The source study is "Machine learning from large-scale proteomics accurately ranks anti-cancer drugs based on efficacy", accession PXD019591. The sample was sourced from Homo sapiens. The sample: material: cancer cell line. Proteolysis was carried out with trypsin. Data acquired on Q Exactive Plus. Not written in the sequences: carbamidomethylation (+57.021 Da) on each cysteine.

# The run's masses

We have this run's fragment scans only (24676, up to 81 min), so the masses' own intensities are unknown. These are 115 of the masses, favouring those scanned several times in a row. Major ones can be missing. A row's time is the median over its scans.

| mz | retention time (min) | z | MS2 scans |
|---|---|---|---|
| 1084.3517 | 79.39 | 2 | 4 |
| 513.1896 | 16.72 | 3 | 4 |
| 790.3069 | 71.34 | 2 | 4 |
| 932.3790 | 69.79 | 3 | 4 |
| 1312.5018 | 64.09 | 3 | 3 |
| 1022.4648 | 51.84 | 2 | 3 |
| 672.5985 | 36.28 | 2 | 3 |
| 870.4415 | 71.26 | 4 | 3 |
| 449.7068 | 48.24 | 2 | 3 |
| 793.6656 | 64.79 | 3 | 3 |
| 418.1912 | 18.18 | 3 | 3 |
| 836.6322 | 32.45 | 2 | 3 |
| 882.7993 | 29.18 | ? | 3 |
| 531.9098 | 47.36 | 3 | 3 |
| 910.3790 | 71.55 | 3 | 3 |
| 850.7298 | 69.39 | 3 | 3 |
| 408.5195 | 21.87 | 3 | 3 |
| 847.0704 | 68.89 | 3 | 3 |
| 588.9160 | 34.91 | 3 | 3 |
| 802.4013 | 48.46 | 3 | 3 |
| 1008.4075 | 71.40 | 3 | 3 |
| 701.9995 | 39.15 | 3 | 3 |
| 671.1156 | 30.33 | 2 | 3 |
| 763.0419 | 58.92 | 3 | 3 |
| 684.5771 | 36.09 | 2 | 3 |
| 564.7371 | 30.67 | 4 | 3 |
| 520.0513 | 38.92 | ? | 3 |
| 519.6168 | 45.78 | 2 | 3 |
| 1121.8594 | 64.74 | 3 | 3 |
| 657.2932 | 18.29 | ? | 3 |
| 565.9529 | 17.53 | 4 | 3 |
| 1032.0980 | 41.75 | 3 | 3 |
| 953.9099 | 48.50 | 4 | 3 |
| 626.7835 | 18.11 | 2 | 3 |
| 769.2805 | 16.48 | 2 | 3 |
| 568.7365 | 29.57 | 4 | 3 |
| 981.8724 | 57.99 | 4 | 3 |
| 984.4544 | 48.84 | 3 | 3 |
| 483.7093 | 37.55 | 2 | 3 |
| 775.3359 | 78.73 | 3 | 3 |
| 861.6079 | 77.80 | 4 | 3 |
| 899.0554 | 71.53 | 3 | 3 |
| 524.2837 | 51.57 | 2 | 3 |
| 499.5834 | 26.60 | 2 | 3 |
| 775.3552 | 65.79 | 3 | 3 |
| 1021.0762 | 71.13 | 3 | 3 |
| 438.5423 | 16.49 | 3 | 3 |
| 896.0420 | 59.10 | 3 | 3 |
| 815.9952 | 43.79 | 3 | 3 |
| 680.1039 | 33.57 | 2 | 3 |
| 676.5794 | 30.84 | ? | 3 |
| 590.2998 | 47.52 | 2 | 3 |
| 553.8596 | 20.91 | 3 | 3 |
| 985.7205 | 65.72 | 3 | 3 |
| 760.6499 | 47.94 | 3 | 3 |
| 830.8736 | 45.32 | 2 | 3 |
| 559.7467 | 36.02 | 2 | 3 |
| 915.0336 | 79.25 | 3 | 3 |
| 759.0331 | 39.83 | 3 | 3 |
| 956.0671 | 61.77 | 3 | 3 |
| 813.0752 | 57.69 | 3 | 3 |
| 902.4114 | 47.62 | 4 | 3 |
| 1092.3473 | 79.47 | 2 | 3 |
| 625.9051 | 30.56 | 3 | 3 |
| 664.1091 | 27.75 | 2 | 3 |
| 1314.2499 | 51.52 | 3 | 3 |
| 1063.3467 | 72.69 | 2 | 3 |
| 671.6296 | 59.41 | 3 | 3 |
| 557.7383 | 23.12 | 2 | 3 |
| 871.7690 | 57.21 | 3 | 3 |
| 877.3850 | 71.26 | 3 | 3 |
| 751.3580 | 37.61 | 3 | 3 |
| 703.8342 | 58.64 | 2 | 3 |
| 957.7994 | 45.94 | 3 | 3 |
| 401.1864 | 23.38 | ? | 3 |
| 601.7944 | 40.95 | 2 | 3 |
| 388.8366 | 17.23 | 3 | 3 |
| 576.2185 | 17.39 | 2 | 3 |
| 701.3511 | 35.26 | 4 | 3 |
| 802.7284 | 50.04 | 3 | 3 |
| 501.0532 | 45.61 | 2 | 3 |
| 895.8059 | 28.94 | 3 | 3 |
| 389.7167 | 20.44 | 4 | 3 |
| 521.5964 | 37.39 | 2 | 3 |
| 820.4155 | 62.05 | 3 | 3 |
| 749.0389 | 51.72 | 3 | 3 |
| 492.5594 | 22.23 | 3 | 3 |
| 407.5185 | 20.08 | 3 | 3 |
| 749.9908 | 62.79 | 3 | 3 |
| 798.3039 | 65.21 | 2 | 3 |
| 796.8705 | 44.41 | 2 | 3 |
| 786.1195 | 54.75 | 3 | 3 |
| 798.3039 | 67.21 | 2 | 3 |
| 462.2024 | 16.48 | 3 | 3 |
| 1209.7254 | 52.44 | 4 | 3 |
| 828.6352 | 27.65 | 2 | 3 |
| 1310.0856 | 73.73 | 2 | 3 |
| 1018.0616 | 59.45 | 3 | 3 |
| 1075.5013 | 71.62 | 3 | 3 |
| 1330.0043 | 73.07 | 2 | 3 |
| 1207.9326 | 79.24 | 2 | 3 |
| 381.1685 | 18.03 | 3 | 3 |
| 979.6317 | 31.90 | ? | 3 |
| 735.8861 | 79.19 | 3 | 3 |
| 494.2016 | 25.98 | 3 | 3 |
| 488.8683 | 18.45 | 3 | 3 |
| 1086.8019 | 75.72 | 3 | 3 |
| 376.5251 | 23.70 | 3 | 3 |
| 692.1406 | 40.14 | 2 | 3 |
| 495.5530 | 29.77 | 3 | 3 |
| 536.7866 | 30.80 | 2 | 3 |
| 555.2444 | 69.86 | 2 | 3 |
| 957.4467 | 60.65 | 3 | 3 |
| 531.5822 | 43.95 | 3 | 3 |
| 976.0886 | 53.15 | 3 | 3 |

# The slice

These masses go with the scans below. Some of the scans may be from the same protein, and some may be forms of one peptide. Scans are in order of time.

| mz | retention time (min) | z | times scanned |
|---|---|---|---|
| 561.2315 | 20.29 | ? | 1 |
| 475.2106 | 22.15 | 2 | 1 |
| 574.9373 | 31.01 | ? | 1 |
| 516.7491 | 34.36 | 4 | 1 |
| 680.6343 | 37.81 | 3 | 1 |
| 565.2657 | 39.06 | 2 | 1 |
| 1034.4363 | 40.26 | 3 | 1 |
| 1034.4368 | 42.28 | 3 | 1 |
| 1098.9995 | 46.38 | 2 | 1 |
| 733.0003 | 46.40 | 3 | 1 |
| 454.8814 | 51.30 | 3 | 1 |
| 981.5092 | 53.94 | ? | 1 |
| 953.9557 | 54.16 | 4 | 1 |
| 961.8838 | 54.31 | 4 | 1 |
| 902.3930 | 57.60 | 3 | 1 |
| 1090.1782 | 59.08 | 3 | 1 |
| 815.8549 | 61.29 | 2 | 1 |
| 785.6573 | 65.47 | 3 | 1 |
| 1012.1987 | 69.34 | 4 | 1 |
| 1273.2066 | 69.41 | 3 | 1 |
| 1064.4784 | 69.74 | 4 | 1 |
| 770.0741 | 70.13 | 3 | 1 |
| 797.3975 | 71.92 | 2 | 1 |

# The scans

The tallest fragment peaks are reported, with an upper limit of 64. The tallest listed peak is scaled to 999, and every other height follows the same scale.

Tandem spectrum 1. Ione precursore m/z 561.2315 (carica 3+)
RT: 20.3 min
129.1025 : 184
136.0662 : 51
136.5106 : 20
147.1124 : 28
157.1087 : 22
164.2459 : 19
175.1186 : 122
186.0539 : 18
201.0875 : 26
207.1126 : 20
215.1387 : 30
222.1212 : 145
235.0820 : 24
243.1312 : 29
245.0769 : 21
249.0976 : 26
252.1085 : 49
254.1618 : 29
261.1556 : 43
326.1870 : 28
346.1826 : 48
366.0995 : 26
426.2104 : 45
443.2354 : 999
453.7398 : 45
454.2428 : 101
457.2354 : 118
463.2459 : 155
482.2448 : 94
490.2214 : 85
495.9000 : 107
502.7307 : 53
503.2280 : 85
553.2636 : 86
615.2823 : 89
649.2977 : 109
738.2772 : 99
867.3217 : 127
Identified fragments: 175.1186 y1 +R, 346.1826 y3 +GN, 443.2354 y4 +P, 222.1212 y4++, 615.2823 y6 +GD, 738.2772 b6, 867.3217 b7 +E, 157.1087 y1-H2O, 426.2104 y4-NH3, 201.0875 internal EA, 245.0769 internal DE
Proposed peptide: DNQHQDEAEGDPGNR, probability 0.90
From: Golgi integral membrane protein 4 (GOLIM4, O00461)

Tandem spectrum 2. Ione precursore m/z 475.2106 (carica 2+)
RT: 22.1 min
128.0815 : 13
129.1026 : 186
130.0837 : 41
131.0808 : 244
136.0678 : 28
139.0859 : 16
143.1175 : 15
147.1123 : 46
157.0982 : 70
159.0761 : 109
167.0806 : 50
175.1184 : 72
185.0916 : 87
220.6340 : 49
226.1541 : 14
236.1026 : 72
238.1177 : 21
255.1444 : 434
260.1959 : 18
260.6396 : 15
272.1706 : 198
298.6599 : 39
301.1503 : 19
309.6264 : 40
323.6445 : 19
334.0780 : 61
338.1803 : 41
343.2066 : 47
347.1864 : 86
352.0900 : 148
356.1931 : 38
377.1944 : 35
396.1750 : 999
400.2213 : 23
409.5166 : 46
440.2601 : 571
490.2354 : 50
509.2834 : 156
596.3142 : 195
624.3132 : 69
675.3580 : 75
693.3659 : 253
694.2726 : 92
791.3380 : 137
Identified fragments: 175.1184 y1 +R, 272.1706 y2 +P, 343.2066 y3 +A, 440.2601 y4 +P, 220.6340 y4++, 791.3380 y7 +PSS(+79.97), 396.1750 y7++, 159.0761 b2 +SA, 255.1444 y2-NH3, 509.2834 y5-H3PO4, 596.3142 y6-H3PO4, 298.6599 y6-H3PO4++, 693.3659 y7-H3PO4, 347.1864 y7-H3PO4++, 238.1177 b3-H2O, 131.0808 a2, 157.0982 internal PS-CO, 167.0806 internal PS-H2O, 185.0916 internal PS, 334.0780 internal PSS(+79.97)-H2O, 352.0900 internal PSS(+79.97)
Proposed peptide: SAPSS(+79.97)PAPR, probability 0.90; else SAPS(+79.97)SPAPR, probability 0.05
The peaks do not settle the modification site.
From: DENN domain-containing protein 4B (DENND4B, O75064)

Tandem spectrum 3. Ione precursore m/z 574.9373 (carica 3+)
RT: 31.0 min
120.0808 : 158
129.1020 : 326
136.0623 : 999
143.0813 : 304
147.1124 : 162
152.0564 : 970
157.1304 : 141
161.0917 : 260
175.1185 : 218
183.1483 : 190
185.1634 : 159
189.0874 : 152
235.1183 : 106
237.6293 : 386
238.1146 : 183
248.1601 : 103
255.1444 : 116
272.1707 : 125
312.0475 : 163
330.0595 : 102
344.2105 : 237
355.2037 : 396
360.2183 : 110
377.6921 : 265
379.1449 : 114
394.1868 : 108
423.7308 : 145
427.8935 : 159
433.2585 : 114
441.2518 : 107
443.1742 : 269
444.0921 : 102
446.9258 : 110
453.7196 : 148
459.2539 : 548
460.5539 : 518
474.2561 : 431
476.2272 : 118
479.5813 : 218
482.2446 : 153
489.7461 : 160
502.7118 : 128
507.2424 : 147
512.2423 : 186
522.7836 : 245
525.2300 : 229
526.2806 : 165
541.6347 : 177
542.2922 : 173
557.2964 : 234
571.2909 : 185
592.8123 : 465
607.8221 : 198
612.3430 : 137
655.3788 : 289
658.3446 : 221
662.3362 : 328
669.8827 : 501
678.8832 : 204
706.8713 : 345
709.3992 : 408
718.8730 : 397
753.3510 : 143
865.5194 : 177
Identified fragments: 147.1124 y1 +K, 248.1601 y2 +T, 459.2539 y4 +PN, 753.3510 y6 +IT(+79.97), 482.2446 y8++ +PI, 512.2423 y12+++, 189.0874 b2 +ST, 129.1020 y1-H2O, 542.2922 y5-H3PO4, 655.3788 y6-H3PO4, 865.5194 y8-H3PO4, 433.2585 y8-H3PO4++, 718.8730 y12-H3PO4++, 662.3362 b6-H3PO4, 161.0917 a2
Proposed peptide: STPHRT(+79.97)PIIT(+79.97)PNTK, probability 0.75; else ST(+79.97)PHRTPIIT(+79.97)PNTK, probability 0.15; else S(+79.97)TPHRTPIIT(+79.97)PNTK, probability 0.10
The peaks do not settle the modification site.
From: Anillin (ANLN, Q9NQW6)

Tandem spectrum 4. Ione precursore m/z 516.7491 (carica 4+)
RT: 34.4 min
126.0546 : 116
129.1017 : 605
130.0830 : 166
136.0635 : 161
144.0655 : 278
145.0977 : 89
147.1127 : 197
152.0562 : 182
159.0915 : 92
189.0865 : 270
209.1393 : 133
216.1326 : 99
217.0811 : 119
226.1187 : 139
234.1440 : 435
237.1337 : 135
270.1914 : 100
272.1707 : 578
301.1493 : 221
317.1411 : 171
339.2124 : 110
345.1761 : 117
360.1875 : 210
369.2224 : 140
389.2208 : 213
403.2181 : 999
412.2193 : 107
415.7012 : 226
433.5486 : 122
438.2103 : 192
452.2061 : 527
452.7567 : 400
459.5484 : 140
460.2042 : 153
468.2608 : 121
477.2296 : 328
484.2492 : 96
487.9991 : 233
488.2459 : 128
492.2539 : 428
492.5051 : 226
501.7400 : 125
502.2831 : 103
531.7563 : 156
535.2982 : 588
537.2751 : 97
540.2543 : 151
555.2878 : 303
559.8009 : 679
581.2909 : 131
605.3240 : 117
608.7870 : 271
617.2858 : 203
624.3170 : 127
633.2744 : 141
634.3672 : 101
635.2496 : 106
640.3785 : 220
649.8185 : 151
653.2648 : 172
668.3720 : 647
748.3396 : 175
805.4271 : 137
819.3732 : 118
Identified fragments: 147.1127 y1 +K, 234.1440 y2 +S, 477.2296 y4 +NE, 605.3240 y5 +K, 360.1875 y6++ +N, 531.7563 y9++ +VDE, 581.2909 y10++ +V, 649.8185 y11++ +H, 433.5486 y11+++, 270.1914 b2 +RL, 653.2648 b5 +S(+79.97)ES, 452.2061 b7++ +LH, 501.7400 b8++ +V, 608.7870 b10++ +VD, 129.1017 y1-H2O, 216.1326 y2-H2O, 345.1761 y3-H2O, 460.2042 y4-NH3, 415.7012 y7-H2O++, 339.2124 b3-H3PO4, 468.2608 b4-H3PO4, 555.2878 b5-H3PO4, 635.2496 b5-H2O, 668.3720 b6-H3PO4, 748.3396 b6-H2O, 805.4271 b7-H3PO4, 403.2181 b7-H3PO4++, 452.7567 b8-H3PO4++, 502.2831 b9-H3PO4++, 559.8009 b10-H3PO4++, 624.3170 b11-H3PO4++, 492.2539 prec-H3PO4++++, 189.0865 internal ES-CO, 209.1393 internal HV-CO, 217.0811 internal ES, 237.1337 internal HV, 492.5051 prec-H3PO4++++ M+1
Proposed peptide: RLS(+79.97)ESLHVVDENKNESK, probability 0.98
From: Biorientation of chromosomes in cell division protein 1-like 1 (BOD1L1, Q8NFC6)

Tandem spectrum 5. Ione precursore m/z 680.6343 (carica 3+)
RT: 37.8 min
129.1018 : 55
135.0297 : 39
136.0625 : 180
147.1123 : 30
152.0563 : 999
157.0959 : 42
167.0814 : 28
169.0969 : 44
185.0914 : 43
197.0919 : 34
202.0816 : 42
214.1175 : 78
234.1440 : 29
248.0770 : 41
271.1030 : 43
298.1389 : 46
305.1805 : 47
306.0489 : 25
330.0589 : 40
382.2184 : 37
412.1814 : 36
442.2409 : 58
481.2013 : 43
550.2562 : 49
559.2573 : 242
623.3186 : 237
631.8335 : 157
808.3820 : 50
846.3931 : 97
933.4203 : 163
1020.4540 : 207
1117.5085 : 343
Identified fragments: 147.1123 y1 +K, 234.1440 y2 +S, 305.1805 y3 +A, 442.2409 y4 +H, 846.3931 y8, 933.4203 y9 +S, 1117.5085 y11 +PS, 559.2573 y11++, 214.1175 b2 +VN, 129.1018 y1-H2O, 550.2562 y11-H2O++, 197.0919 b2-NH3
Proposed peptide: VNSNS(+79.97)LDLPSSSDTTHASK, probability 0.50; else VNS(+79.97)NSLDLPSSSDTTHASK, probability 0.45
The peaks do not settle the modification site.
From: Neuron navigator 1 (NAV1, Q8NEY1)

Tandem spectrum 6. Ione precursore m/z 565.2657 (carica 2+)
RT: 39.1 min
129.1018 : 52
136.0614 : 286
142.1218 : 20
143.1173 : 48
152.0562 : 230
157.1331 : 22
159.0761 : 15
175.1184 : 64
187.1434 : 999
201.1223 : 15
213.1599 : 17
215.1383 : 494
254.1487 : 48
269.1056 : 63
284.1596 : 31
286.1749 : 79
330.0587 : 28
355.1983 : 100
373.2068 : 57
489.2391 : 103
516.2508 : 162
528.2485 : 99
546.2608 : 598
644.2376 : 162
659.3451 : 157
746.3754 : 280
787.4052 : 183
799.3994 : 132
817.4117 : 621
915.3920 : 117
Identified fragments: 175.1184 y1 +R, 644.2376 y6, 915.3920 y9 +ASL, 215.1383 b2 +TL, 286.1749 b3 +A, 373.2068 b4 +S, 489.2391 y5-H3PO4, 546.2608 y6-H3PO4, 659.3451 y7-H3PO4, 746.3754 y8-H3PO4, 817.4117 y9-H3PO4, 355.1983 b4-H2O, 187.1434 a2, 159.0761 internal AS, 201.1223 internal SL
Proposed peptide: TLASLGGTSS(+79.97)R, probability 0.40; else TLASLGGTS(+79.97)SR, probability 0.35; else TLASLGGT(+79.97)SSR, probability 0.20
The peaks do not settle the modification site.
From: Leucine-rich repeat flightless-interacting protein 1 (LRRFIP1, Q32MZ4)

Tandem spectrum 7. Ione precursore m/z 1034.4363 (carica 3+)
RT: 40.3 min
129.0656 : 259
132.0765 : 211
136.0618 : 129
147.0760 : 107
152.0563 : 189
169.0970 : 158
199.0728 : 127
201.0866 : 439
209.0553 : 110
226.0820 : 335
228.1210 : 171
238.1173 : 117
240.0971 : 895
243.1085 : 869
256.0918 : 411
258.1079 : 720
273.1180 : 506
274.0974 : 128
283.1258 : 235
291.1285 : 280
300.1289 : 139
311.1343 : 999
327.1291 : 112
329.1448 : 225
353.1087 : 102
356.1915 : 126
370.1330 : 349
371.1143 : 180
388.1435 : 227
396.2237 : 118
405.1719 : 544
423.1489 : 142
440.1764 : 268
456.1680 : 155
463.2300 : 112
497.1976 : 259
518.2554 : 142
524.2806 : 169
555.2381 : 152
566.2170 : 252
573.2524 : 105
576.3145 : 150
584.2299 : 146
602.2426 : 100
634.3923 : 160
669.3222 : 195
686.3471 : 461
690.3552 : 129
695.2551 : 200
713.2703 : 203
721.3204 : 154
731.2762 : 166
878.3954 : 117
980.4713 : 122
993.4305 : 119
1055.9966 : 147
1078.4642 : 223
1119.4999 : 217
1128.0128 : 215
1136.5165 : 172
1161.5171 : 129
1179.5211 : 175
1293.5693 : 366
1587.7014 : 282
Identified fragments: 291.1285 y3 +QGS, 405.1719 y4 +N, 518.2554 y5 +L, 686.3471 y7 +PA, 1078.4642 y11, 258.1079 b2 +EQ, 329.1448 b3 +A, 602.2426 b6 +EGS, 731.2762 b7 +E, 273.1180 y3-H2O, 388.1435 y4-NH3, 669.3222 y7-NH3, 980.4713 y11-H3PO4, 240.0971 b2-H2O, 311.1343 b3-H2O, 440.1764 b4-H2O, 497.1976 b5-H2O, 584.2299 b6-H2O, 713.2703 b7-H2O, 169.0970 internal PA, 201.0866 internal AE, 243.1085 internal NQ, 300.1289 internal NQG, 356.1915 internal LNQ, 396.2237 internal PALN, 524.2806 internal PALNQ, 573.2524 internal PTSGTE
Proposed peptide: EQAEGSEPTSGTEGPEHSVNGPAS(+79.97)PALNQGS, probability 0.40; else EQAEGSEPTS(+79.97)GTEGPEHSVNGPASPALNQGS, probability 0.20; else EQAEGSEPTSGTEGPEHS(+79.97)VNGPASPALNQGS, probability 0.10; else EQAEGSEPT(+79.97)SGTEGPEHSVNGPASPALNQGS, probability 0.10
The peaks do not settle the modification site.
From: Receptor-type tyrosine-protein phosphatase C (PTPRC, P08575), if the peptide is right

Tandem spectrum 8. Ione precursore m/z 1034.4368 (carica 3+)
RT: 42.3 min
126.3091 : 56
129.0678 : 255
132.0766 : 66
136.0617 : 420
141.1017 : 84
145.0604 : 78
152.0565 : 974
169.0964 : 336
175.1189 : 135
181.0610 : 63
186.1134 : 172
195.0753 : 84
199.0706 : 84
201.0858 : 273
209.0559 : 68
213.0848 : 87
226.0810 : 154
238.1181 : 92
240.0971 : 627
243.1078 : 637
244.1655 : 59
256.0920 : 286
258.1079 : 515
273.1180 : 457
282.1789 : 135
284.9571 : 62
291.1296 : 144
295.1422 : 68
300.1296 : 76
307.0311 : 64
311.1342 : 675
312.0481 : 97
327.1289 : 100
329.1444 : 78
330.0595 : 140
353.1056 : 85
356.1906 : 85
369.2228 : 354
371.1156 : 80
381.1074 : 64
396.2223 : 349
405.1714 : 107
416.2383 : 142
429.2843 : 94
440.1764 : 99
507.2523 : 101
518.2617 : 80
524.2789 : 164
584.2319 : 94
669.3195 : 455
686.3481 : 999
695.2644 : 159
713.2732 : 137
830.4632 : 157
Identified fragments: 291.1296 y3 +QGS, 405.1714 y4 +N, 518.2617 y5 +L, 686.3481 y7 +PA, 258.1079 b2 +EQ, 329.1444 b3 +A, 145.0604 y2-H2O, 273.1180 y3-H2O, 669.3195 y7-NH3, 240.0971 b2-H2O, 311.1342 b3-H2O, 440.1764 b4-H2O, 584.2319 b6-H2O, 713.2732 b7-H2O, 282.1789 internal PAL, 300.1296 internal NQG, 356.1906 internal LNQ, 396.2223 internal PALN, 524.2789 internal PALNQ
Proposed peptide: EQAEGSEPTSGTEGPEHSVNGPAS(+79.97)PALNQGS, probability 0.20; else EQAEGS(+79.97)EPTSGTEGPEHSVNGPASPALNQGS, probability 0.15; else EQAEGSEPTS(+79.97)GTEGPEHSVNGPASPALNQGS, probability 0.10; else EQAEGSEPTSGTEGPEHS(+79.97)VNGPASPALNQGS, probability 0.05
The peaks do not settle the modification site.
From: Receptor-type tyrosine-protein phosphatase C (PTPRC, P08575), if the peptide is right

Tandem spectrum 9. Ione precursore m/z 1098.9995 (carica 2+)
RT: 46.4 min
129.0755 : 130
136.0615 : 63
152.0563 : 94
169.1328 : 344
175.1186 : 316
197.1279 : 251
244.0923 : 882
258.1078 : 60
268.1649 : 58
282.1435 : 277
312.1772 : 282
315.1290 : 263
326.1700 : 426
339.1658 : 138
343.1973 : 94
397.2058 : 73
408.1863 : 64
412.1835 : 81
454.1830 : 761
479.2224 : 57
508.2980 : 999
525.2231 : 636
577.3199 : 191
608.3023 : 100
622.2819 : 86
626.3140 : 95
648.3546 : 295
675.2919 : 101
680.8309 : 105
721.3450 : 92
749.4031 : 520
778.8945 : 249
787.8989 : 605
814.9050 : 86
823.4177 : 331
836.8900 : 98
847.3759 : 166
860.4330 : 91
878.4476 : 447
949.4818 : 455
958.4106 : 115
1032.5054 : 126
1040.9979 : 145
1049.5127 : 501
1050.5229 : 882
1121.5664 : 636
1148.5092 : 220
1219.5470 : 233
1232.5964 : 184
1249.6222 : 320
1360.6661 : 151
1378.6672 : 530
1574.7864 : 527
Identified fragments: 175.1186 y1 +R, 312.1772 y2 +H, 508.2980 y4 +PV, 675.2919 y5 +S(+79.97), 847.3759 y7 +TA, 1148.5092 y10 +TAE, 1219.5470 y11 +A, 836.8900 y15++, 282.1435 b3 +(-17.03)-QVA, 339.1658 b4 +G, 525.2231 b6 +DA, 622.2819 b7 +P, 721.3450 b8 +V, 577.3199 y5-H3PO4, 648.3546 y6-H3PO4, 749.4031 y7-H3PO4, 878.4476 y8-H3PO4, 958.4106 y8-H2O, 949.4818 y9-H3PO4, 1050.5229 y10-H3PO4, 1121.5664 y11-H3PO4, 1249.6222 y12-H3PO4, 1378.6672 y13-H3PO4, 1574.7864 y15-H3PO4, 787.8989 y15-H3PO4++, 823.4177 y16-H3PO4++, 169.1328 internal PV-CO, 197.1279 internal PV, 244.0923 internal AGD, 258.1078 internal EQ, 268.1649 internal APV, 315.1290 internal AGDA, 326.1700 internal PVE, 397.2058 internal APVE, 626.3140 internal PVEQAT
Proposed peptide: (-17.03)-QVAGDAPVEQATAETAS(+79.97)PVHR, probability 0.99
From: Ras-responsive element-binding protein 1 (RREB1, Q92766)

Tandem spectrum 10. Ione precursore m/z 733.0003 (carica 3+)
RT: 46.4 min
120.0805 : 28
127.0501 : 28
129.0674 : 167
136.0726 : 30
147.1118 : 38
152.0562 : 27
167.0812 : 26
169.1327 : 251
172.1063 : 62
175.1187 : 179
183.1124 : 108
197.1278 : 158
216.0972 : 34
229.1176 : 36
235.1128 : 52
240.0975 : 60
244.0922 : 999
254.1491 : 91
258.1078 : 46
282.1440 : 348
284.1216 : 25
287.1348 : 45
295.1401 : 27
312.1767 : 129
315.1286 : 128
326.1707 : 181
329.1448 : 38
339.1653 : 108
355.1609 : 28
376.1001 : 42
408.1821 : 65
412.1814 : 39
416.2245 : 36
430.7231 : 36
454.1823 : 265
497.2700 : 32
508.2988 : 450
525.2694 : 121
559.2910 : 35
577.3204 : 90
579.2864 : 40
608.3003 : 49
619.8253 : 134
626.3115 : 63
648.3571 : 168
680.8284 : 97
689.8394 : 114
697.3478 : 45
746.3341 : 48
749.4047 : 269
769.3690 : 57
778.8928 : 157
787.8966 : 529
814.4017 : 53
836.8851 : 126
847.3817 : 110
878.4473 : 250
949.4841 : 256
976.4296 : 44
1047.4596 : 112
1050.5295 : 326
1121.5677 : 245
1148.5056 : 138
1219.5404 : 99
The same neutral mass as scan 9, in a different charge state and at about the same time. Recurring here: scan 9's b4, y1, y2, y4, y7, y10, y11 and y15++.
Identified fragments: 175.1187 y1 +R, 312.1767 y2 +H, 508.2988 y4 +PV, 746.3341 y6 +AS(+79.97), 847.3817 y7 +T, 976.4296 y8 +E, 1047.4596 y9 +A, 1148.5056 y10 +T, 1219.5404 y11 +A, 836.8851 y15++, 282.1440 b3 +(-17.03)-QVA, 339.1653 b4 +G, 577.3204 y5-H3PO4, 329.1448 y5-H2O++, 648.3571 y6-H3PO4, 749.4047 y7-H3PO4, 878.4473 y8-H3PO4, 949.4841 y9-H3PO4, 1050.5295 y10-H3PO4, 1121.5677 y11-H3PO4, 689.8394 y13-H3PO4++, 787.8966 y15-H3PO4++, 183.1124 a2, 254.1491 a3, 169.1327 internal PV-CO, 197.1278 internal PV, 229.1176 internal VE, 240.0975 internal EQ-H2O, 244.0922 internal AGD, 258.1078 internal EQ, 284.1216 internal DAP, 315.1286 internal AGDA, 326.1707 internal PVE, 525.2694 internal PVEQA, 626.3115 internal PVEQAT
Proposed peptide: (-17.03)-QVAGDAPVEQATAETAS(+79.97)PVHR, probability 0.99
From: Ras-responsive element-binding protein 1 (RREB1, Q92766)

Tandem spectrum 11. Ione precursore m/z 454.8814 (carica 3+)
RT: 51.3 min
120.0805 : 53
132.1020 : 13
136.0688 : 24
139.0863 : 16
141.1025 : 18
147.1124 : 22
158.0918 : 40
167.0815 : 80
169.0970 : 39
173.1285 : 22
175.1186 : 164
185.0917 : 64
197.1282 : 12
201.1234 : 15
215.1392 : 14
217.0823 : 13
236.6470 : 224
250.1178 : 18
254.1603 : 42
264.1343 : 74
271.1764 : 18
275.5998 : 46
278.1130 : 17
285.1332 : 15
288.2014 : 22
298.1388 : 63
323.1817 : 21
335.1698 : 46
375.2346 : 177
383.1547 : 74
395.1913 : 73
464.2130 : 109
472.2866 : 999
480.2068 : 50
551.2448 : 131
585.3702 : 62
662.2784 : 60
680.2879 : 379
Identified fragments: 175.1186 y1 +R, 288.2014 y2 +L, 375.2346 y3 +S, 472.2866 y4 +P, 236.6470 y4++, 585.3702 y5 +L, 217.0823 b2 +SE, 158.0918 y1-NH3, 271.1764 y2-NH3, 383.1547 b4-H3PO4, 480.2068 b5-H3PO4, 551.2448 b6-H3PO4, 680.2879 b7-H3PO4, 141.1025 internal PA-CO, 167.0815 internal PS-H2O, 169.0970 internal PA, 173.1285 internal SL-CO, 185.0917 internal PS, 201.1234 internal SL, 298.1388 internal PAE, 395.1913 internal PPAE
Proposed peptide: SES(+79.97)PPAELPSLR, probability 0.95
From: E3 ubiquitin-protein ligase TRIP12 (TRIP12, Q14669)

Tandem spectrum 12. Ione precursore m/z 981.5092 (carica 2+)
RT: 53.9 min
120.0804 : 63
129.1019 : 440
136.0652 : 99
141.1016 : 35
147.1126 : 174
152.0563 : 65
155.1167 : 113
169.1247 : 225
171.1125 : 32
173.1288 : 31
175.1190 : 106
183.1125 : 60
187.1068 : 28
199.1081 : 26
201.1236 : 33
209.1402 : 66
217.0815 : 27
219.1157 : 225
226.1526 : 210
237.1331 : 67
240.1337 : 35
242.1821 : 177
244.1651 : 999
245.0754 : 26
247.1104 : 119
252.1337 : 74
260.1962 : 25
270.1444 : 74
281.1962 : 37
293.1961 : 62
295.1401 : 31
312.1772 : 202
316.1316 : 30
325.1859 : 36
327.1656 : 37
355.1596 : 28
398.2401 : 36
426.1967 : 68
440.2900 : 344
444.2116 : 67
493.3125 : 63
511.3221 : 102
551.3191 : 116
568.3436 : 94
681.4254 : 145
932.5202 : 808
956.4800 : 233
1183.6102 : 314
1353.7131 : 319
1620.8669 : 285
Identified fragments: 147.1126 y1 +K, 244.1651 y2 +P, 440.2900 y4 +PV, 568.3436 y5 +Q, 681.4254 y6 +I, 956.4800 y8 +DC, 1183.6102 y10 +QV, 1353.7131 y12 +GI, 242.1821 b2 +KL, 129.1019 y1-H2O, 226.1526 y2-H2O, 551.3191 y5-NH3, 398.2401 b4-H3PO4, 511.3221 b5-H3PO4, 1620.8669 b15-H3PO4, 932.5202 prec-H3PO4++, 171.1125 internal IG, 173.1288 internal SI-CO, 183.1125 internal SI-H2O, 201.1236 internal SI, 325.1859 internal QPV
Proposed peptide: KLS(+79.97)SIGIQVDCIQPVPK, probability 0.55; else KLSS(+79.97)IGIQVDCIQPVPK, probability 0.45
The peaks do not settle the modification site.
From: Disks large-associated protein 4 (DLGAP4, Q9Y2H0)

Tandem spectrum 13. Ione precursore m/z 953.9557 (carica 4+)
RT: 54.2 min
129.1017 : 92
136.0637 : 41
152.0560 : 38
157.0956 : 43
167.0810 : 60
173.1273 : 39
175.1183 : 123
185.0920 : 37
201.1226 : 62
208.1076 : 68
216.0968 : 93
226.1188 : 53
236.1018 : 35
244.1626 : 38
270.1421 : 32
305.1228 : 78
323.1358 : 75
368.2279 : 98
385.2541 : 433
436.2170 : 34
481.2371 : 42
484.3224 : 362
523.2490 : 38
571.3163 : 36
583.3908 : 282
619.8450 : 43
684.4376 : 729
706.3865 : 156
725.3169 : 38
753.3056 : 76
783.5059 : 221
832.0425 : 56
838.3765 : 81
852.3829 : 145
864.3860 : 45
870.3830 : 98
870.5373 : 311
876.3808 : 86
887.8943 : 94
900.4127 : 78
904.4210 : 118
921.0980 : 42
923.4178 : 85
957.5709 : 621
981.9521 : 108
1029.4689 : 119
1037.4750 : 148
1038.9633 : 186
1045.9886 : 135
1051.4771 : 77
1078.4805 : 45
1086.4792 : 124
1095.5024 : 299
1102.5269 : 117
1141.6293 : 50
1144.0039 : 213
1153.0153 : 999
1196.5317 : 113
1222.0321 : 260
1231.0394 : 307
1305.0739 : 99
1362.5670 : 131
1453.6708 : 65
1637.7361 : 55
Identified fragments: 175.1183 y1 +R, 385.2541 y3 +PL, 484.3224 y4 +V, 583.3908 y5 +V, 684.4376 y6 +T, 783.5059 y7 +V, 870.5373 y8 +S, 957.5709 y9 +S, 216.0968 b2 +NT, 852.3829 b8, 923.4178 b9 +A, 1051.4771 b10 +Q, 1637.7361 b16, 887.8943 b17++ +H, 1038.9633 b20++ +STN, 1095.5024 b21++ +L, 1153.0153 b22++ +D, 1196.5317 b23++ +S, 368.2279 y3-NH3, 1144.0039 b22-H2O++, 1231.0394 b24-H3PO4++, 157.0956 internal PS-CO, 167.0810 internal PS-H2O, 173.1273 internal SL-CO, 185.0920 internal PS, 201.1226 internal SL, 481.2371 internal TLEH
Proposed peptide: NTAAEEHVAQGDATLEHSTNLDSS(+79.97)PSLSSVTVVPLR, probability 0.90; else NTAAEEHVAQGDATLEHSTNLDSSPS(+79.97)LSSVTVVPLR, probability 0.05
The peaks do not settle the modification site.
From: Biorientation of chromosomes in cell division protein 1-like 1 (BOD1L1, Q8NFC6)

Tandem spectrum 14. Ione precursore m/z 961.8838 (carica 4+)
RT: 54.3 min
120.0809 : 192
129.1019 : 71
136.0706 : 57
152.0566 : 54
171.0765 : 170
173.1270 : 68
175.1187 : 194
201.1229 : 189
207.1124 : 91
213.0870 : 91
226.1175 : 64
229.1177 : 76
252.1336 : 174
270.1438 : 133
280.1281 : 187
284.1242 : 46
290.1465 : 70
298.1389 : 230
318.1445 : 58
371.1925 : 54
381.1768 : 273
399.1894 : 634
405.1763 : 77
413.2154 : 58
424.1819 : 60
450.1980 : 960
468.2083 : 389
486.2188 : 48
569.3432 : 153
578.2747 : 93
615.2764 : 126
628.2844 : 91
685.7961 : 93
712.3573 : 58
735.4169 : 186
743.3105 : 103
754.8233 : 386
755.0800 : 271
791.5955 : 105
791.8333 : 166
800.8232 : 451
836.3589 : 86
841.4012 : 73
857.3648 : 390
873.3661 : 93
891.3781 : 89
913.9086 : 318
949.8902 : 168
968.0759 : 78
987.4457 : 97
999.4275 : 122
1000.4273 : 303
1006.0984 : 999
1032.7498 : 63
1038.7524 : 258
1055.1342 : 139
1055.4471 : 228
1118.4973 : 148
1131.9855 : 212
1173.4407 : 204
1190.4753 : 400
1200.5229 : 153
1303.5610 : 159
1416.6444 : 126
Identified fragments: 175.1187 y1 +R, 290.1465 y2 +D, 578.2747 y4 +CK, 836.3589 y6 +EE, 298.1389 b3 +(-17.03)-QSV, 399.1894 b4 +T, 486.2188 b5 +S, 280.1281 b3-H2O, 381.1768 b4-H2O, 468.2083 b5-H2O, 615.2764 b6-H2O, 171.0765 a2, 270.1438 a3, 371.1925 a4, 284.1242 internal PDA, 405.1763 internal ADAF, 120.0809 F immonium
Proposed peptide: (-17.03)-QSVTSFPDADAFHHQVHDDDLLS(+79.97)SS(+79.97)EEECKDR, probability 0.20; else (-17.03)-QSVTSFPDADAFHHQVHDDDLLS(+79.97)S(+79.97)SEEECKDR, probability 0.15; else (-17.03)-QSVTSFPDADAFHHQVHDDDLLSS(+79.97)S(+79.97)EEECKDR, probability 0.15
The peaks do not settle the modification site.
From: Emerin (EMD, P50402), if the peptide is right

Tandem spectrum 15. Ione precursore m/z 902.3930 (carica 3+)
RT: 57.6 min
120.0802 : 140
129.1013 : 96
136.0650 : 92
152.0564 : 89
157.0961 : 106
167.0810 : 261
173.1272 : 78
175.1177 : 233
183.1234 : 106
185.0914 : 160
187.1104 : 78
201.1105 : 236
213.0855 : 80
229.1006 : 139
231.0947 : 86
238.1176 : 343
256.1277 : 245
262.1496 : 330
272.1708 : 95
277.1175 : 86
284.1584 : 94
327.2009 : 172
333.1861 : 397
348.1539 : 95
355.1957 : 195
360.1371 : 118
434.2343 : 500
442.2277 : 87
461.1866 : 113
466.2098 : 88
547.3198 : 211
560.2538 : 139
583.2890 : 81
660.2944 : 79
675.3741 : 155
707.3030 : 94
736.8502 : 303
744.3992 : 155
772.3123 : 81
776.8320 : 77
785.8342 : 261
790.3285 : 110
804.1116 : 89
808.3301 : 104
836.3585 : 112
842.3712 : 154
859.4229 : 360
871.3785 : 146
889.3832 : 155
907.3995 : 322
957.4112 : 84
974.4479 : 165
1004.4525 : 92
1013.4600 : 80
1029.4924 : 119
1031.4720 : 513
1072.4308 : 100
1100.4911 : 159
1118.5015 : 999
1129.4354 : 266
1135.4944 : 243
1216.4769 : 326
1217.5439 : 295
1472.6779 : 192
Identified fragments: 175.1177 y1 +R, 262.1496 y2 +S, 333.1861 y3 +A, 434.2343 y4 +T, 547.3198 y5 +L, 675.3741 y6 +Q, 842.3712 y7 +S(+79.97), 957.4112 y8 +D, 1072.4308 y9 +D, 1129.4354 y10 +G, 1216.4769 y11 +S, 785.8342 y15++, 560.2538 b5, 836.3585 b7 +FE, 907.3995 b8 +A, 1004.4525 b9 +P, 1135.4944 b10 +M, 744.3992 y7-H3PO4, 859.4229 y8-H3PO4, 974.4479 y9-H3PO4, 1031.4720 y10-H3PO4, 1118.5015 y11-H3PO4, 1472.6779 y15-H3PO4, 736.8502 y15-H3PO4++, 776.8320 y15-H2O++, 284.1584 b3-H2O, 889.3832 b8-H2O, 173.1272 a2, 157.0961 internal PS-CO, 167.0810 internal PS-H2O, 185.0914 internal PS, 213.0855 internal TE-H2O, 229.1006 internal PM, 231.0947 internal TE, 238.1176 internal PSA-H2O, 256.1277 internal PSA, 277.1175 internal EF, 348.1539 internal FEA, 355.1957 internal PSAV, 360.1371 internal TEE, 442.2277 internal PSAVS, 461.1866 internal TTEE, 583.2890 internal PMPSAV, 120.0802 F immonium
Proposed peptide: VTTEEFEAPMPSAVSGDDS(+79.97)QLTASR, probability 0.99
From: Biorientation of chromosomes in cell division protein 1-like 1 (BOD1L1, Q8NFC6)

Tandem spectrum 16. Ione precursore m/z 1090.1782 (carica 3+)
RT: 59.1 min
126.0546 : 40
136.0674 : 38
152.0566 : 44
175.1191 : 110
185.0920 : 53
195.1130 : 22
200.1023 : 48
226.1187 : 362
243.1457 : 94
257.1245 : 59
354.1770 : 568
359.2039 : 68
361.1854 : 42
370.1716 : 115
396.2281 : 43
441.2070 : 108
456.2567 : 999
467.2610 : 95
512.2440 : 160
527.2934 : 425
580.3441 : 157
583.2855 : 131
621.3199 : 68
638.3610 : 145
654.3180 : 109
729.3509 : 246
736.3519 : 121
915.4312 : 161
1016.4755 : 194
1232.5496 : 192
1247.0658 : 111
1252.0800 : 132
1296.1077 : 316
Identified fragments: 175.1191 y1 +R, 359.2039 y3 +PS, 456.2567 y4 +P, 527.2934 y5 +A, 729.3509 y7 +SD, 915.4312 y8 +W, 1016.4755 y9 +T, 1232.5496 y11 +SE, 580.3441 b5, 1296.1077 y25-H3PO4++, 185.0920 internal PS, 195.1130 internal PP, 226.1187 internal PQ, 257.1245 internal QQ, 354.1770 internal PQQ, 467.2610 internal LPQQ, 621.3199 internal PPPSLE
Proposed peptide: LLPQQPPPSLEDAGQQGS(+79.97)LSETWSDAPPSR, probability 0.75; else LLPQQPPPS(+79.97)LEDAGQQGSLSETWSDAPPSR, probability 0.15
The peaks do not settle the modification site.
From: Protein scribble homolog (SCRIB, Q14160)

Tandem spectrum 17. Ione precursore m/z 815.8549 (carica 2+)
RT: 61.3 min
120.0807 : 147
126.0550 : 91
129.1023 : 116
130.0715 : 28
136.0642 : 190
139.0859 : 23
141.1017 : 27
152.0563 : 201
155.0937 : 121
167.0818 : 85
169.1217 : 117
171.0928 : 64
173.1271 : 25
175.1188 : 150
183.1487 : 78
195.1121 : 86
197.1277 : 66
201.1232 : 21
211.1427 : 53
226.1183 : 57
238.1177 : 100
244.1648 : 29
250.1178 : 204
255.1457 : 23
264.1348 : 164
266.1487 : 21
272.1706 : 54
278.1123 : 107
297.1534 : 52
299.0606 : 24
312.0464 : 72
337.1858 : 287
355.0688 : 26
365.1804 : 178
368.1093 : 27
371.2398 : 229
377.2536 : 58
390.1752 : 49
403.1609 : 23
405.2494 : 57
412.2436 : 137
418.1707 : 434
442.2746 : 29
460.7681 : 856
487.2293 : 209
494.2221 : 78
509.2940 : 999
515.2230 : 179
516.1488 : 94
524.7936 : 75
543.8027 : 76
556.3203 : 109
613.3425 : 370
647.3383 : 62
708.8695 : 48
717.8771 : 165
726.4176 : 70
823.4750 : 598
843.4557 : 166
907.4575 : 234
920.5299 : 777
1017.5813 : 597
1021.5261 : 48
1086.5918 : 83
Identified fragments: 175.1188 y1 +R, 371.2398 y3 +PV, 442.2746 y4 +A, 556.3203 y6 +GG, 613.3425 y7 +G, 726.4176 y8 +L, 823.4750 y9 +P, 412.2436 y9++, 920.5299 y10 +P, 460.7681 y10++, 1017.5813 y11 +P, 509.2940 y11++, 1086.5918 y12-H3PO4, 543.8027 y12-H3PO4++, 278.1123 b3-H3PO4, 516.1488 b5-H3PO4, 183.1487 internal PL-CO, 195.1121 internal PP, 197.1277 internal PV, 211.1427 internal PL, 226.1183 internal GAP, 405.2494 internal PPPL
Proposed peptide: (-17.03)-QS(+79.97)PAS(+79.97)PPPLGGGAPVR, probability 0.98
From: Protein scribble homolog (SCRIB, Q14160)

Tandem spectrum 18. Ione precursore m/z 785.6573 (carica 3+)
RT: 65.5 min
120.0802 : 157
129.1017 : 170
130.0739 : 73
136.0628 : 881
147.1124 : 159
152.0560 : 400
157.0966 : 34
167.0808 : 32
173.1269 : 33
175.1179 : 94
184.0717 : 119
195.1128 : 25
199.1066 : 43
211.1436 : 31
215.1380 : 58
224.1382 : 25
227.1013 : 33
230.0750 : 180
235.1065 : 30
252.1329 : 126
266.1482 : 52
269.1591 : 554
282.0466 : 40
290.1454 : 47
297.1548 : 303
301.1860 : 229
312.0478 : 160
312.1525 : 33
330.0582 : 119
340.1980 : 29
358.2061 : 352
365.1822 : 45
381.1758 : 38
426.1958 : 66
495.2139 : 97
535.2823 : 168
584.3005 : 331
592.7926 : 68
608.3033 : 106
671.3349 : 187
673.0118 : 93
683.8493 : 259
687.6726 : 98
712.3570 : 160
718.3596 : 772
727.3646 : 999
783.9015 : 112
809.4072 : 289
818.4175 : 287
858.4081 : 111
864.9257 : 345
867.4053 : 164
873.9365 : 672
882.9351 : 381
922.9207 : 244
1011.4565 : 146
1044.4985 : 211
Identified fragments: 147.1124 y1 +K, 301.1860 y3 +PG, 358.2061 y4 +G, 584.3005 y6 +PE, 671.3349 y7 +S, 535.2823 y10++ +REL, 592.7926 y11++ +D, 282.0466 b2 +NS(+79.97), 129.1017 y1-H2O, 340.1980 y4-H2O, 683.8493 y13-H3PO4++, 727.3646 y14-H3PO4++, 783.9015 y15-H3PO4++, 867.4053 y16-H3PO4++, 184.0717 b2-H3PO4, 297.1548 b3-H3PO4, 426.1958 b4-H3PO4, 381.1758 internal PEGP
Proposed peptide: NS(+79.97)LES(+79.97)ISS(+79.97)IDRELSPEGPGK, probability 0.90; else NS(+79.97)LES(+79.97)IS(+79.97)SIDRELSPEGPGK, probability 0.10
The peaks do not settle the modification site.
From: Protein scribble homolog (SCRIB, Q14160)

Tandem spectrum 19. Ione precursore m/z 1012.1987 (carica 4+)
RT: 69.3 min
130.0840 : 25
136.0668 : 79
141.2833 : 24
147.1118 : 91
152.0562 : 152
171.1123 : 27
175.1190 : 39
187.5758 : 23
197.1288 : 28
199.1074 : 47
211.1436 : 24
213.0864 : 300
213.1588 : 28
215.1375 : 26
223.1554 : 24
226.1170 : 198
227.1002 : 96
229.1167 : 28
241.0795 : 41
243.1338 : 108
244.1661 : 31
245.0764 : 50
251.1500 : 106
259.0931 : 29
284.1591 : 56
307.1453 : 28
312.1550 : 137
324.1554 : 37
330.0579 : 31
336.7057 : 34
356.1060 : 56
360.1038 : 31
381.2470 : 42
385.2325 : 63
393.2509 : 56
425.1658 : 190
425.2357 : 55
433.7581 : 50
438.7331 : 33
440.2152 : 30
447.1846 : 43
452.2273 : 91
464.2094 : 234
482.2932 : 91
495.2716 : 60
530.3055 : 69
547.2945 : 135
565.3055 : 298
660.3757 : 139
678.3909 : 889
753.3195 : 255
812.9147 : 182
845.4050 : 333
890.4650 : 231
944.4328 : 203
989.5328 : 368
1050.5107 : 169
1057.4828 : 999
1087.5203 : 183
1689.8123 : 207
Identified fragments: 147.1118 y1 +K, 393.2509 y3 +FV, 197.1288 y3++, 530.3055 y4 +H, 1050.5107 y8, 1689.8123 y14, 845.4050 y14++, 251.1500 b2 +LH, 452.2273 b4 +NS, 565.3055 b5 +I, 678.3909 b6 +I, 890.4650 b8 +PD, 989.5328 b9 +V, 495.2716 b9++, 130.0840 y1-NH3, 944.4328 y16-H3PO4++, 1057.4828 y18-H3PO4++, 547.2945 b5-H2O, 660.3757 b6-H2O, 223.1554 a2, 199.1074 internal PE-CO, 211.1436 internal IP, 213.0864 internal PD, 213.1588 internal VL, 215.1375 internal LE-CO, 227.1002 internal PE, 229.1167 internal DI, 241.0795 internal EE-H2O, 243.1338 internal LE, 245.0764 internal ED, 259.0931 internal EE, 312.1550 internal PDV, 360.1038 internal DED, 425.2357 internal IPDV
Proposed peptide: LHNSIIPDVLEEDEDDPES(+79.97)EPEGQDIDELYHFVK, probability 0.90
From: E3 ubiquitin-protein ligase SHPRH (SHPRH, Q149N8)

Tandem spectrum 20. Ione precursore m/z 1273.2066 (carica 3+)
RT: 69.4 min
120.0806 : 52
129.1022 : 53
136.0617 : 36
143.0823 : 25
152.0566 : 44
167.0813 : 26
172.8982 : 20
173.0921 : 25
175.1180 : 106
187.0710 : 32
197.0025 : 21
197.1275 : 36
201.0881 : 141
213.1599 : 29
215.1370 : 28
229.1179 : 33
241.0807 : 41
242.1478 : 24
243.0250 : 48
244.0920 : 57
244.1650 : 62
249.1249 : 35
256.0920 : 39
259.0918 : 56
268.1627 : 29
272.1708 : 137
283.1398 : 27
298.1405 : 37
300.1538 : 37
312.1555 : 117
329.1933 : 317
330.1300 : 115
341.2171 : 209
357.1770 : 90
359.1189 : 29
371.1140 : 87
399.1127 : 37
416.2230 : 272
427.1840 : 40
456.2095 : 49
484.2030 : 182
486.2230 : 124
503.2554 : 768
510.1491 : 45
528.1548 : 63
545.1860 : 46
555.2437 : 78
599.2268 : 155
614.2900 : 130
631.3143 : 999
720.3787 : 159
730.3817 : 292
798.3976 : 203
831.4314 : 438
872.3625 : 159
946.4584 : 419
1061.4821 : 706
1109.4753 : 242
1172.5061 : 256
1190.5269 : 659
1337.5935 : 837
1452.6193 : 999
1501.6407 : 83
Identified fragments: 175.1180 y1 +R, 272.1708 y2 +P, 329.1933 y3 +G, 416.2230 y4 +S, 503.2554 y5 +S, 631.3143 y6 +Q, 730.3817 y7 +V, 831.4314 y8 +T, 946.4584 y9 +D, 1061.4821 y10 +D, 1190.5269 y11 +E, 1337.5935 y12 +F, 1452.6193 y13 +D, 229.1179 b2 +LD, 357.1770 b3 +Q, 486.2230 b4 +E, 872.3625 b8, 1172.5061 b11 +QTA, 1501.6407 b14 +AEE, 614.2900 y6-NH3, 143.0823 internal AA, 173.0921 internal TA, 187.0710 internal EG, 201.0881 internal AE, 213.1599 internal VL, 241.0807 internal EE-H2O, 244.0920 internal DQ, 259.0918 internal EE, 300.1538 internal LAD, 330.1300 internal DDV, 359.1189 internal ADGD, 120.0806 F immonium
Proposed peptide: LDQEGDDVQTAAEEVLADGDT(+79.97)LDFEDDTVQSSGPR, probability 0.98
From: Leucine-rich repeat flightless-interacting protein 1 (LRRFIP1, Q32MZ4)

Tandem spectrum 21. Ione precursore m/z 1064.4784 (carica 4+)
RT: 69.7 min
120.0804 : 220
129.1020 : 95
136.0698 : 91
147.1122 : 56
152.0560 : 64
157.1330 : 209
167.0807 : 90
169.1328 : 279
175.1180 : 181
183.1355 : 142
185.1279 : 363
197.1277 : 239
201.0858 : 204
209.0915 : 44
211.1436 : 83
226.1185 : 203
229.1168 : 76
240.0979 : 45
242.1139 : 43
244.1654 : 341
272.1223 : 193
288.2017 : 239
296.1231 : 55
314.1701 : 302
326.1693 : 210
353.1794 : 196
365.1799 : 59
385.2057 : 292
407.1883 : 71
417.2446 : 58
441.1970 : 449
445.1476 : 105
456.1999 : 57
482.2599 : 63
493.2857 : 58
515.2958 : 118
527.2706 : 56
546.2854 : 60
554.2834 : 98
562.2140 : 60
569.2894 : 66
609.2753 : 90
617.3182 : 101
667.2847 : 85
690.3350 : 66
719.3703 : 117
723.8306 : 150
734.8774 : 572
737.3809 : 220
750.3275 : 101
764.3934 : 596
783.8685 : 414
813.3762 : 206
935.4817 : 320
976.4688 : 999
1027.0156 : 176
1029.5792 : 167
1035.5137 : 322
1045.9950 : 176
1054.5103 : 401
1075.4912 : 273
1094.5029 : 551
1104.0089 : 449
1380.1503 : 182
Identified fragments: 175.1180 y1 +R, 288.2017 y2 +L, 417.2446 y3 +E, 546.2854 y4 +E, 617.3182 y5 +A, 764.3934 y6 +F, 976.4688 y8 +PD, 783.8685 y13++, 185.1279 b2 +LA, 314.1701 b3 +E, 385.2057 b4 +A, 482.2599 b5 +P, 569.2894 b6 +S, 737.3809 b8 +PA, 935.4817 b10 +PT, 734.8774 y13-H3PO4++, 1075.4912 y19-H3PO4++, 1104.0089 y20-H3PO4++, 719.3703 b8-H2O, 157.1330 a2, 169.1328 internal PV-CO, 197.1277 internal PV, 201.0858 internal AE, 226.1185 internal PQ, 229.1168 internal VE, 272.1223 internal AEA, 326.1693 internal PVE, 353.1794 internal APSP, 441.1970 internal PVED, 554.2834 internal PVEDL, 120.0804 F immonium
Proposed peptide: LAEAPSPAPTPS(+79.97)PTPVEDLGPQTSTS(+79.97)PGRLS(+79.97)PDFAEELR, probability 0.30; else LAEAPSPAPTPSPT(+79.97)PVEDLGPQTSTS(+79.97)PGRLS(+79.97)PDFAEELR, probability 0.15; else LAEAPSPAPTPS(+79.97)PTPVEDLGPQTS(+79.97)TSPGRLS(+79.97)PDFAEELR, probability 0.15; else LAEAPSPAPTPS(+79.97)PTPVEDLGPQT(+79.97)STSPGRLS(+79.97)PDFAEELR, probability 0.05
The peaks do not settle the modification site.
From: a variant or close relative of Protein scribble homolog (SCRIB, Q14160), if the peptide is right

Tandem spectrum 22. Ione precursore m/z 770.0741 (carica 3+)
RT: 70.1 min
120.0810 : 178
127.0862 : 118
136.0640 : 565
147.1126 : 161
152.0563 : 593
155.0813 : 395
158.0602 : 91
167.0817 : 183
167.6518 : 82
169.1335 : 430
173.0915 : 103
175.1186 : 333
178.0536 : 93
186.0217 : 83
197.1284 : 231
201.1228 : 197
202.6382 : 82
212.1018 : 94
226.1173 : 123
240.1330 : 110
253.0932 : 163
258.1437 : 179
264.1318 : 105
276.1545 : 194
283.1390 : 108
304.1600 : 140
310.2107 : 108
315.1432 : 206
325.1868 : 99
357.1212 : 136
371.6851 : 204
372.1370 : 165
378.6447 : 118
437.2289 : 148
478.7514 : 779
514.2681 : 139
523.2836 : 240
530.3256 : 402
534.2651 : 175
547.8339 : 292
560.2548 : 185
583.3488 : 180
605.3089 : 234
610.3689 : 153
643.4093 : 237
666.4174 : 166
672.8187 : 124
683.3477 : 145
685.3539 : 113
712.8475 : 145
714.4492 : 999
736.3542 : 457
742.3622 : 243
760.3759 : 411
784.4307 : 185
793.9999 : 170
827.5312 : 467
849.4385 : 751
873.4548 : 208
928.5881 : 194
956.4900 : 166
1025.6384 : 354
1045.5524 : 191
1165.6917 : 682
Identified fragments: 175.1186 y1 +R, 304.1600 y2 +E, 530.3256 y4 +LL, 643.4093 y5 +L, 714.4492 y6 +A, 827.5312 y7 +I, 928.5881 y8 +T, 1025.6384 y9 +P, 253.0932 b2 +HD, 560.2548 b5 +HAV, 760.3759 b7 +SL, 873.4548 b8 +L, 437.2289 b8++, 1045.5524 b10 +TA, 523.2836 b10++, 547.8339 y10-H3PO4++, 1165.6917 y11-H3PO4, 583.3488 y11-H3PO4++, 372.1370 b3-H2O, 315.1432 b6-H2O++, 742.3622 b7-H2O, 371.6851 b7-H2O++, 956.4900 b9-H2O, 478.7514 b9-H2O++, 514.2681 b10-H2O++, 784.4307 b16-H3PO4++, 155.0813 internal TA-H2O, 173.0915 internal TA, 201.1228 internal SL, 240.1330 internal AVS-H2O, 258.1437 internal AVS
Proposed peptide: HDHAVSLLTAAS(+79.97)PTIALLLER, probability 0.98
From: Protein scribble homolog (SCRIB, Q14160)

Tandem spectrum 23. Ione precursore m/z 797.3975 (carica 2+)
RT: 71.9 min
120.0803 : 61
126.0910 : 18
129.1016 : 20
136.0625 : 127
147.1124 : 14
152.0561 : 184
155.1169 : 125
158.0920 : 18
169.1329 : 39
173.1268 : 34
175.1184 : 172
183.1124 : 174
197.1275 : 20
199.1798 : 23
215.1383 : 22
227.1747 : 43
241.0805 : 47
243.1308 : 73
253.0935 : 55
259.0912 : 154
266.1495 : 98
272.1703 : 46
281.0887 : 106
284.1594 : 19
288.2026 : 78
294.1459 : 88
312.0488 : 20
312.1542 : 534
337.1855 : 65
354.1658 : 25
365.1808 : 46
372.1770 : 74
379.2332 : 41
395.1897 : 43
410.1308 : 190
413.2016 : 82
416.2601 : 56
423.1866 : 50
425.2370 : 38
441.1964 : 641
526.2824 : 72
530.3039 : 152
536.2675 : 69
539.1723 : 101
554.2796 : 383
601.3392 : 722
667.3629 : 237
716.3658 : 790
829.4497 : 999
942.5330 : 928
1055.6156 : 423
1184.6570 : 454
Identified fragments: 175.1184 y1 +R, 288.2026 y2 +L, 416.2601 y3 +Q, 530.3039 y4 +N, 601.3392 y5 +A, 716.3658 y6 +D, 829.4497 y7 +L, 942.5330 y8 +L, 1055.6156 y9 +L, 1184.6570 y10 +E, 281.0887 b2 +S(+79.97)L, 410.1308 b3 +E, 539.1723 b4 +E, 158.0920 y1-NH3, 183.1124 b2-H3PO4, 312.1542 b3-H3PO4, 441.1964 b4-H3PO4, 554.2796 b5-H3PO4, 667.3629 b6-H3PO4, 253.0935 a2, 199.1798 internal LL-CO, 215.1383 internal LE-CO, 227.1747 internal LL, 241.0805 internal EE-H2O, 243.1308 internal LE, 259.0912 internal EE, 354.1658 internal LEE-H2O, 372.1770 internal LEE
Proposed peptide: S(+79.97)LEELLLDANQLR, probability 0.99
From: Protein scribble homolog (SCRIB, Q14160) (or a close relative)

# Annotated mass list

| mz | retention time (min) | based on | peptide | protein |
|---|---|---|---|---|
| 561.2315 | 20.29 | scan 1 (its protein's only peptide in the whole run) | DNQHQDEAEGDPGNR | GOLIM4 (rests on one peptide) |
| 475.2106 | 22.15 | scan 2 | SAPSS(+79.97)PAPR (site uncertain) | DENND4B |
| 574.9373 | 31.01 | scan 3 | STPHRT(+79.97)PIIT(+79.97)PNTK (site uncertain) | ANLN |
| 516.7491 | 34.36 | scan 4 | RLS(+79.97)ESLHVVDENKNESK | BOD1L1 |
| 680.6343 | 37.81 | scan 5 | VNSNS(+79.97)LDLPSSSDTTHASK (site uncertain) | NAV1 |
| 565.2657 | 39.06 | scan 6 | TLASLGGTSS(+79.97)R (site uncertain) | LRRFIP1 |
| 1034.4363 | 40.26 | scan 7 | EQAEGSEPTSGTEGPEHSVNGPAS(+79.97)PALNQGS (only a guess) | PTPRC, if the peptide is right |
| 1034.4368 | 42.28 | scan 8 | EQAEGSEPTSGTEGPEHSVNGPAS(+79.97)PALNQGS (only a guess) | PTPRC, if the peptide is right |
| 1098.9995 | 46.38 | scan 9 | (-17.03)-QVAGDAPVEQATAETAS(+79.97)PVHR | RREB1 |
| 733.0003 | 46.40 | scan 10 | (-17.03)-QVAGDAPVEQATAETAS(+79.97)PVHR | RREB1 |
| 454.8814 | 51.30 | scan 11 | SES(+79.97)PPAELPSLR | TRIP12 |
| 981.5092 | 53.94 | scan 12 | KLS(+79.97)SIGIQVDCIQPVPK (site uncertain) | DLGAP4 |
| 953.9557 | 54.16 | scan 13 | NTAAEEHVAQGDATLEHSTNLDSS(+79.97)PSLSSVTVVPLR (site uncertain) | BOD1L1 |
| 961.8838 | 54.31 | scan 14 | (-17.03)-QSVTSFPDADAFHHQVHDDDLLS(+79.97)SS(+79.97)EEECKDR (only a guess) | EMD, if the peptide is right |
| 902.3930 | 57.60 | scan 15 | VTTEEFEAPMPSAVSGDDS(+79.97)QLTASR | BOD1L1 |
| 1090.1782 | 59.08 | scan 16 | LLPQQPPPSLEDAGQQGS(+79.97)LSETWSDAPPSR (site uncertain) | SCRIB |
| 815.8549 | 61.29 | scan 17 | (-17.03)-QS(+79.97)PAS(+79.97)PPPLGGGAPVR | SCRIB |
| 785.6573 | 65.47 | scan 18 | NS(+79.97)LES(+79.97)ISS(+79.97)IDRELSPEGPGK (site uncertain) | SCRIB |
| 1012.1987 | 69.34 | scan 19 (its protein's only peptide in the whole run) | LHNSIIPDVLEEDEDDPES(+79.97)EPEGQDIDELYHFVK | SHPRH (rests on one peptide) |
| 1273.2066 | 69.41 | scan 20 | LDQEGDDVQTAAEEVLADGDT(+79.97)LDFEDDTVQSSGPR | LRRFIP1 |
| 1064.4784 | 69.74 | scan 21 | LAEAPSPAPTPS(+79.97)PTPVEDLGPQTSTS(+79.97)PGRLS(+79.97)PDFAEELR (only a guess) | a variant or close relative of SCRIB, if the peptide is right |
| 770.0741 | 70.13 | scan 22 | HDHAVSLLTAAS(+79.97)PTIALLLER | SCRIB |
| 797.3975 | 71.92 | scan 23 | S(+79.97)LEELLLDANQLR | SCRIB (or a close relative) |

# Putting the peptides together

- Scans 4, 13 and 15: 3 peptides of Biorientation of chromosomes in cell division protein 1-like 1 (BOD1L1, Q8NFC6). These scans cover residues 633-649, 1258-1293 and 2110-2134 of its 3051 residues.
- Scans 6 and 20: 2 peptides of Leucine-rich repeat flightless-interacting protein 1 (LRRFIP1, Q32MZ4). These scans cover residues 107-117 and 656-690 of its 808 residues.
- Scans 16, 17, 18, 22 and 23: 5 peptides of Protein scribble homolog (SCRIB, Q14160). These scans cover residues 37-49, 415-444, 928-948, 1219-1238 and 1444-1459 of its 1655 residues. 1 of the peptides could also come from a close relative. Scan 21 may belong here too.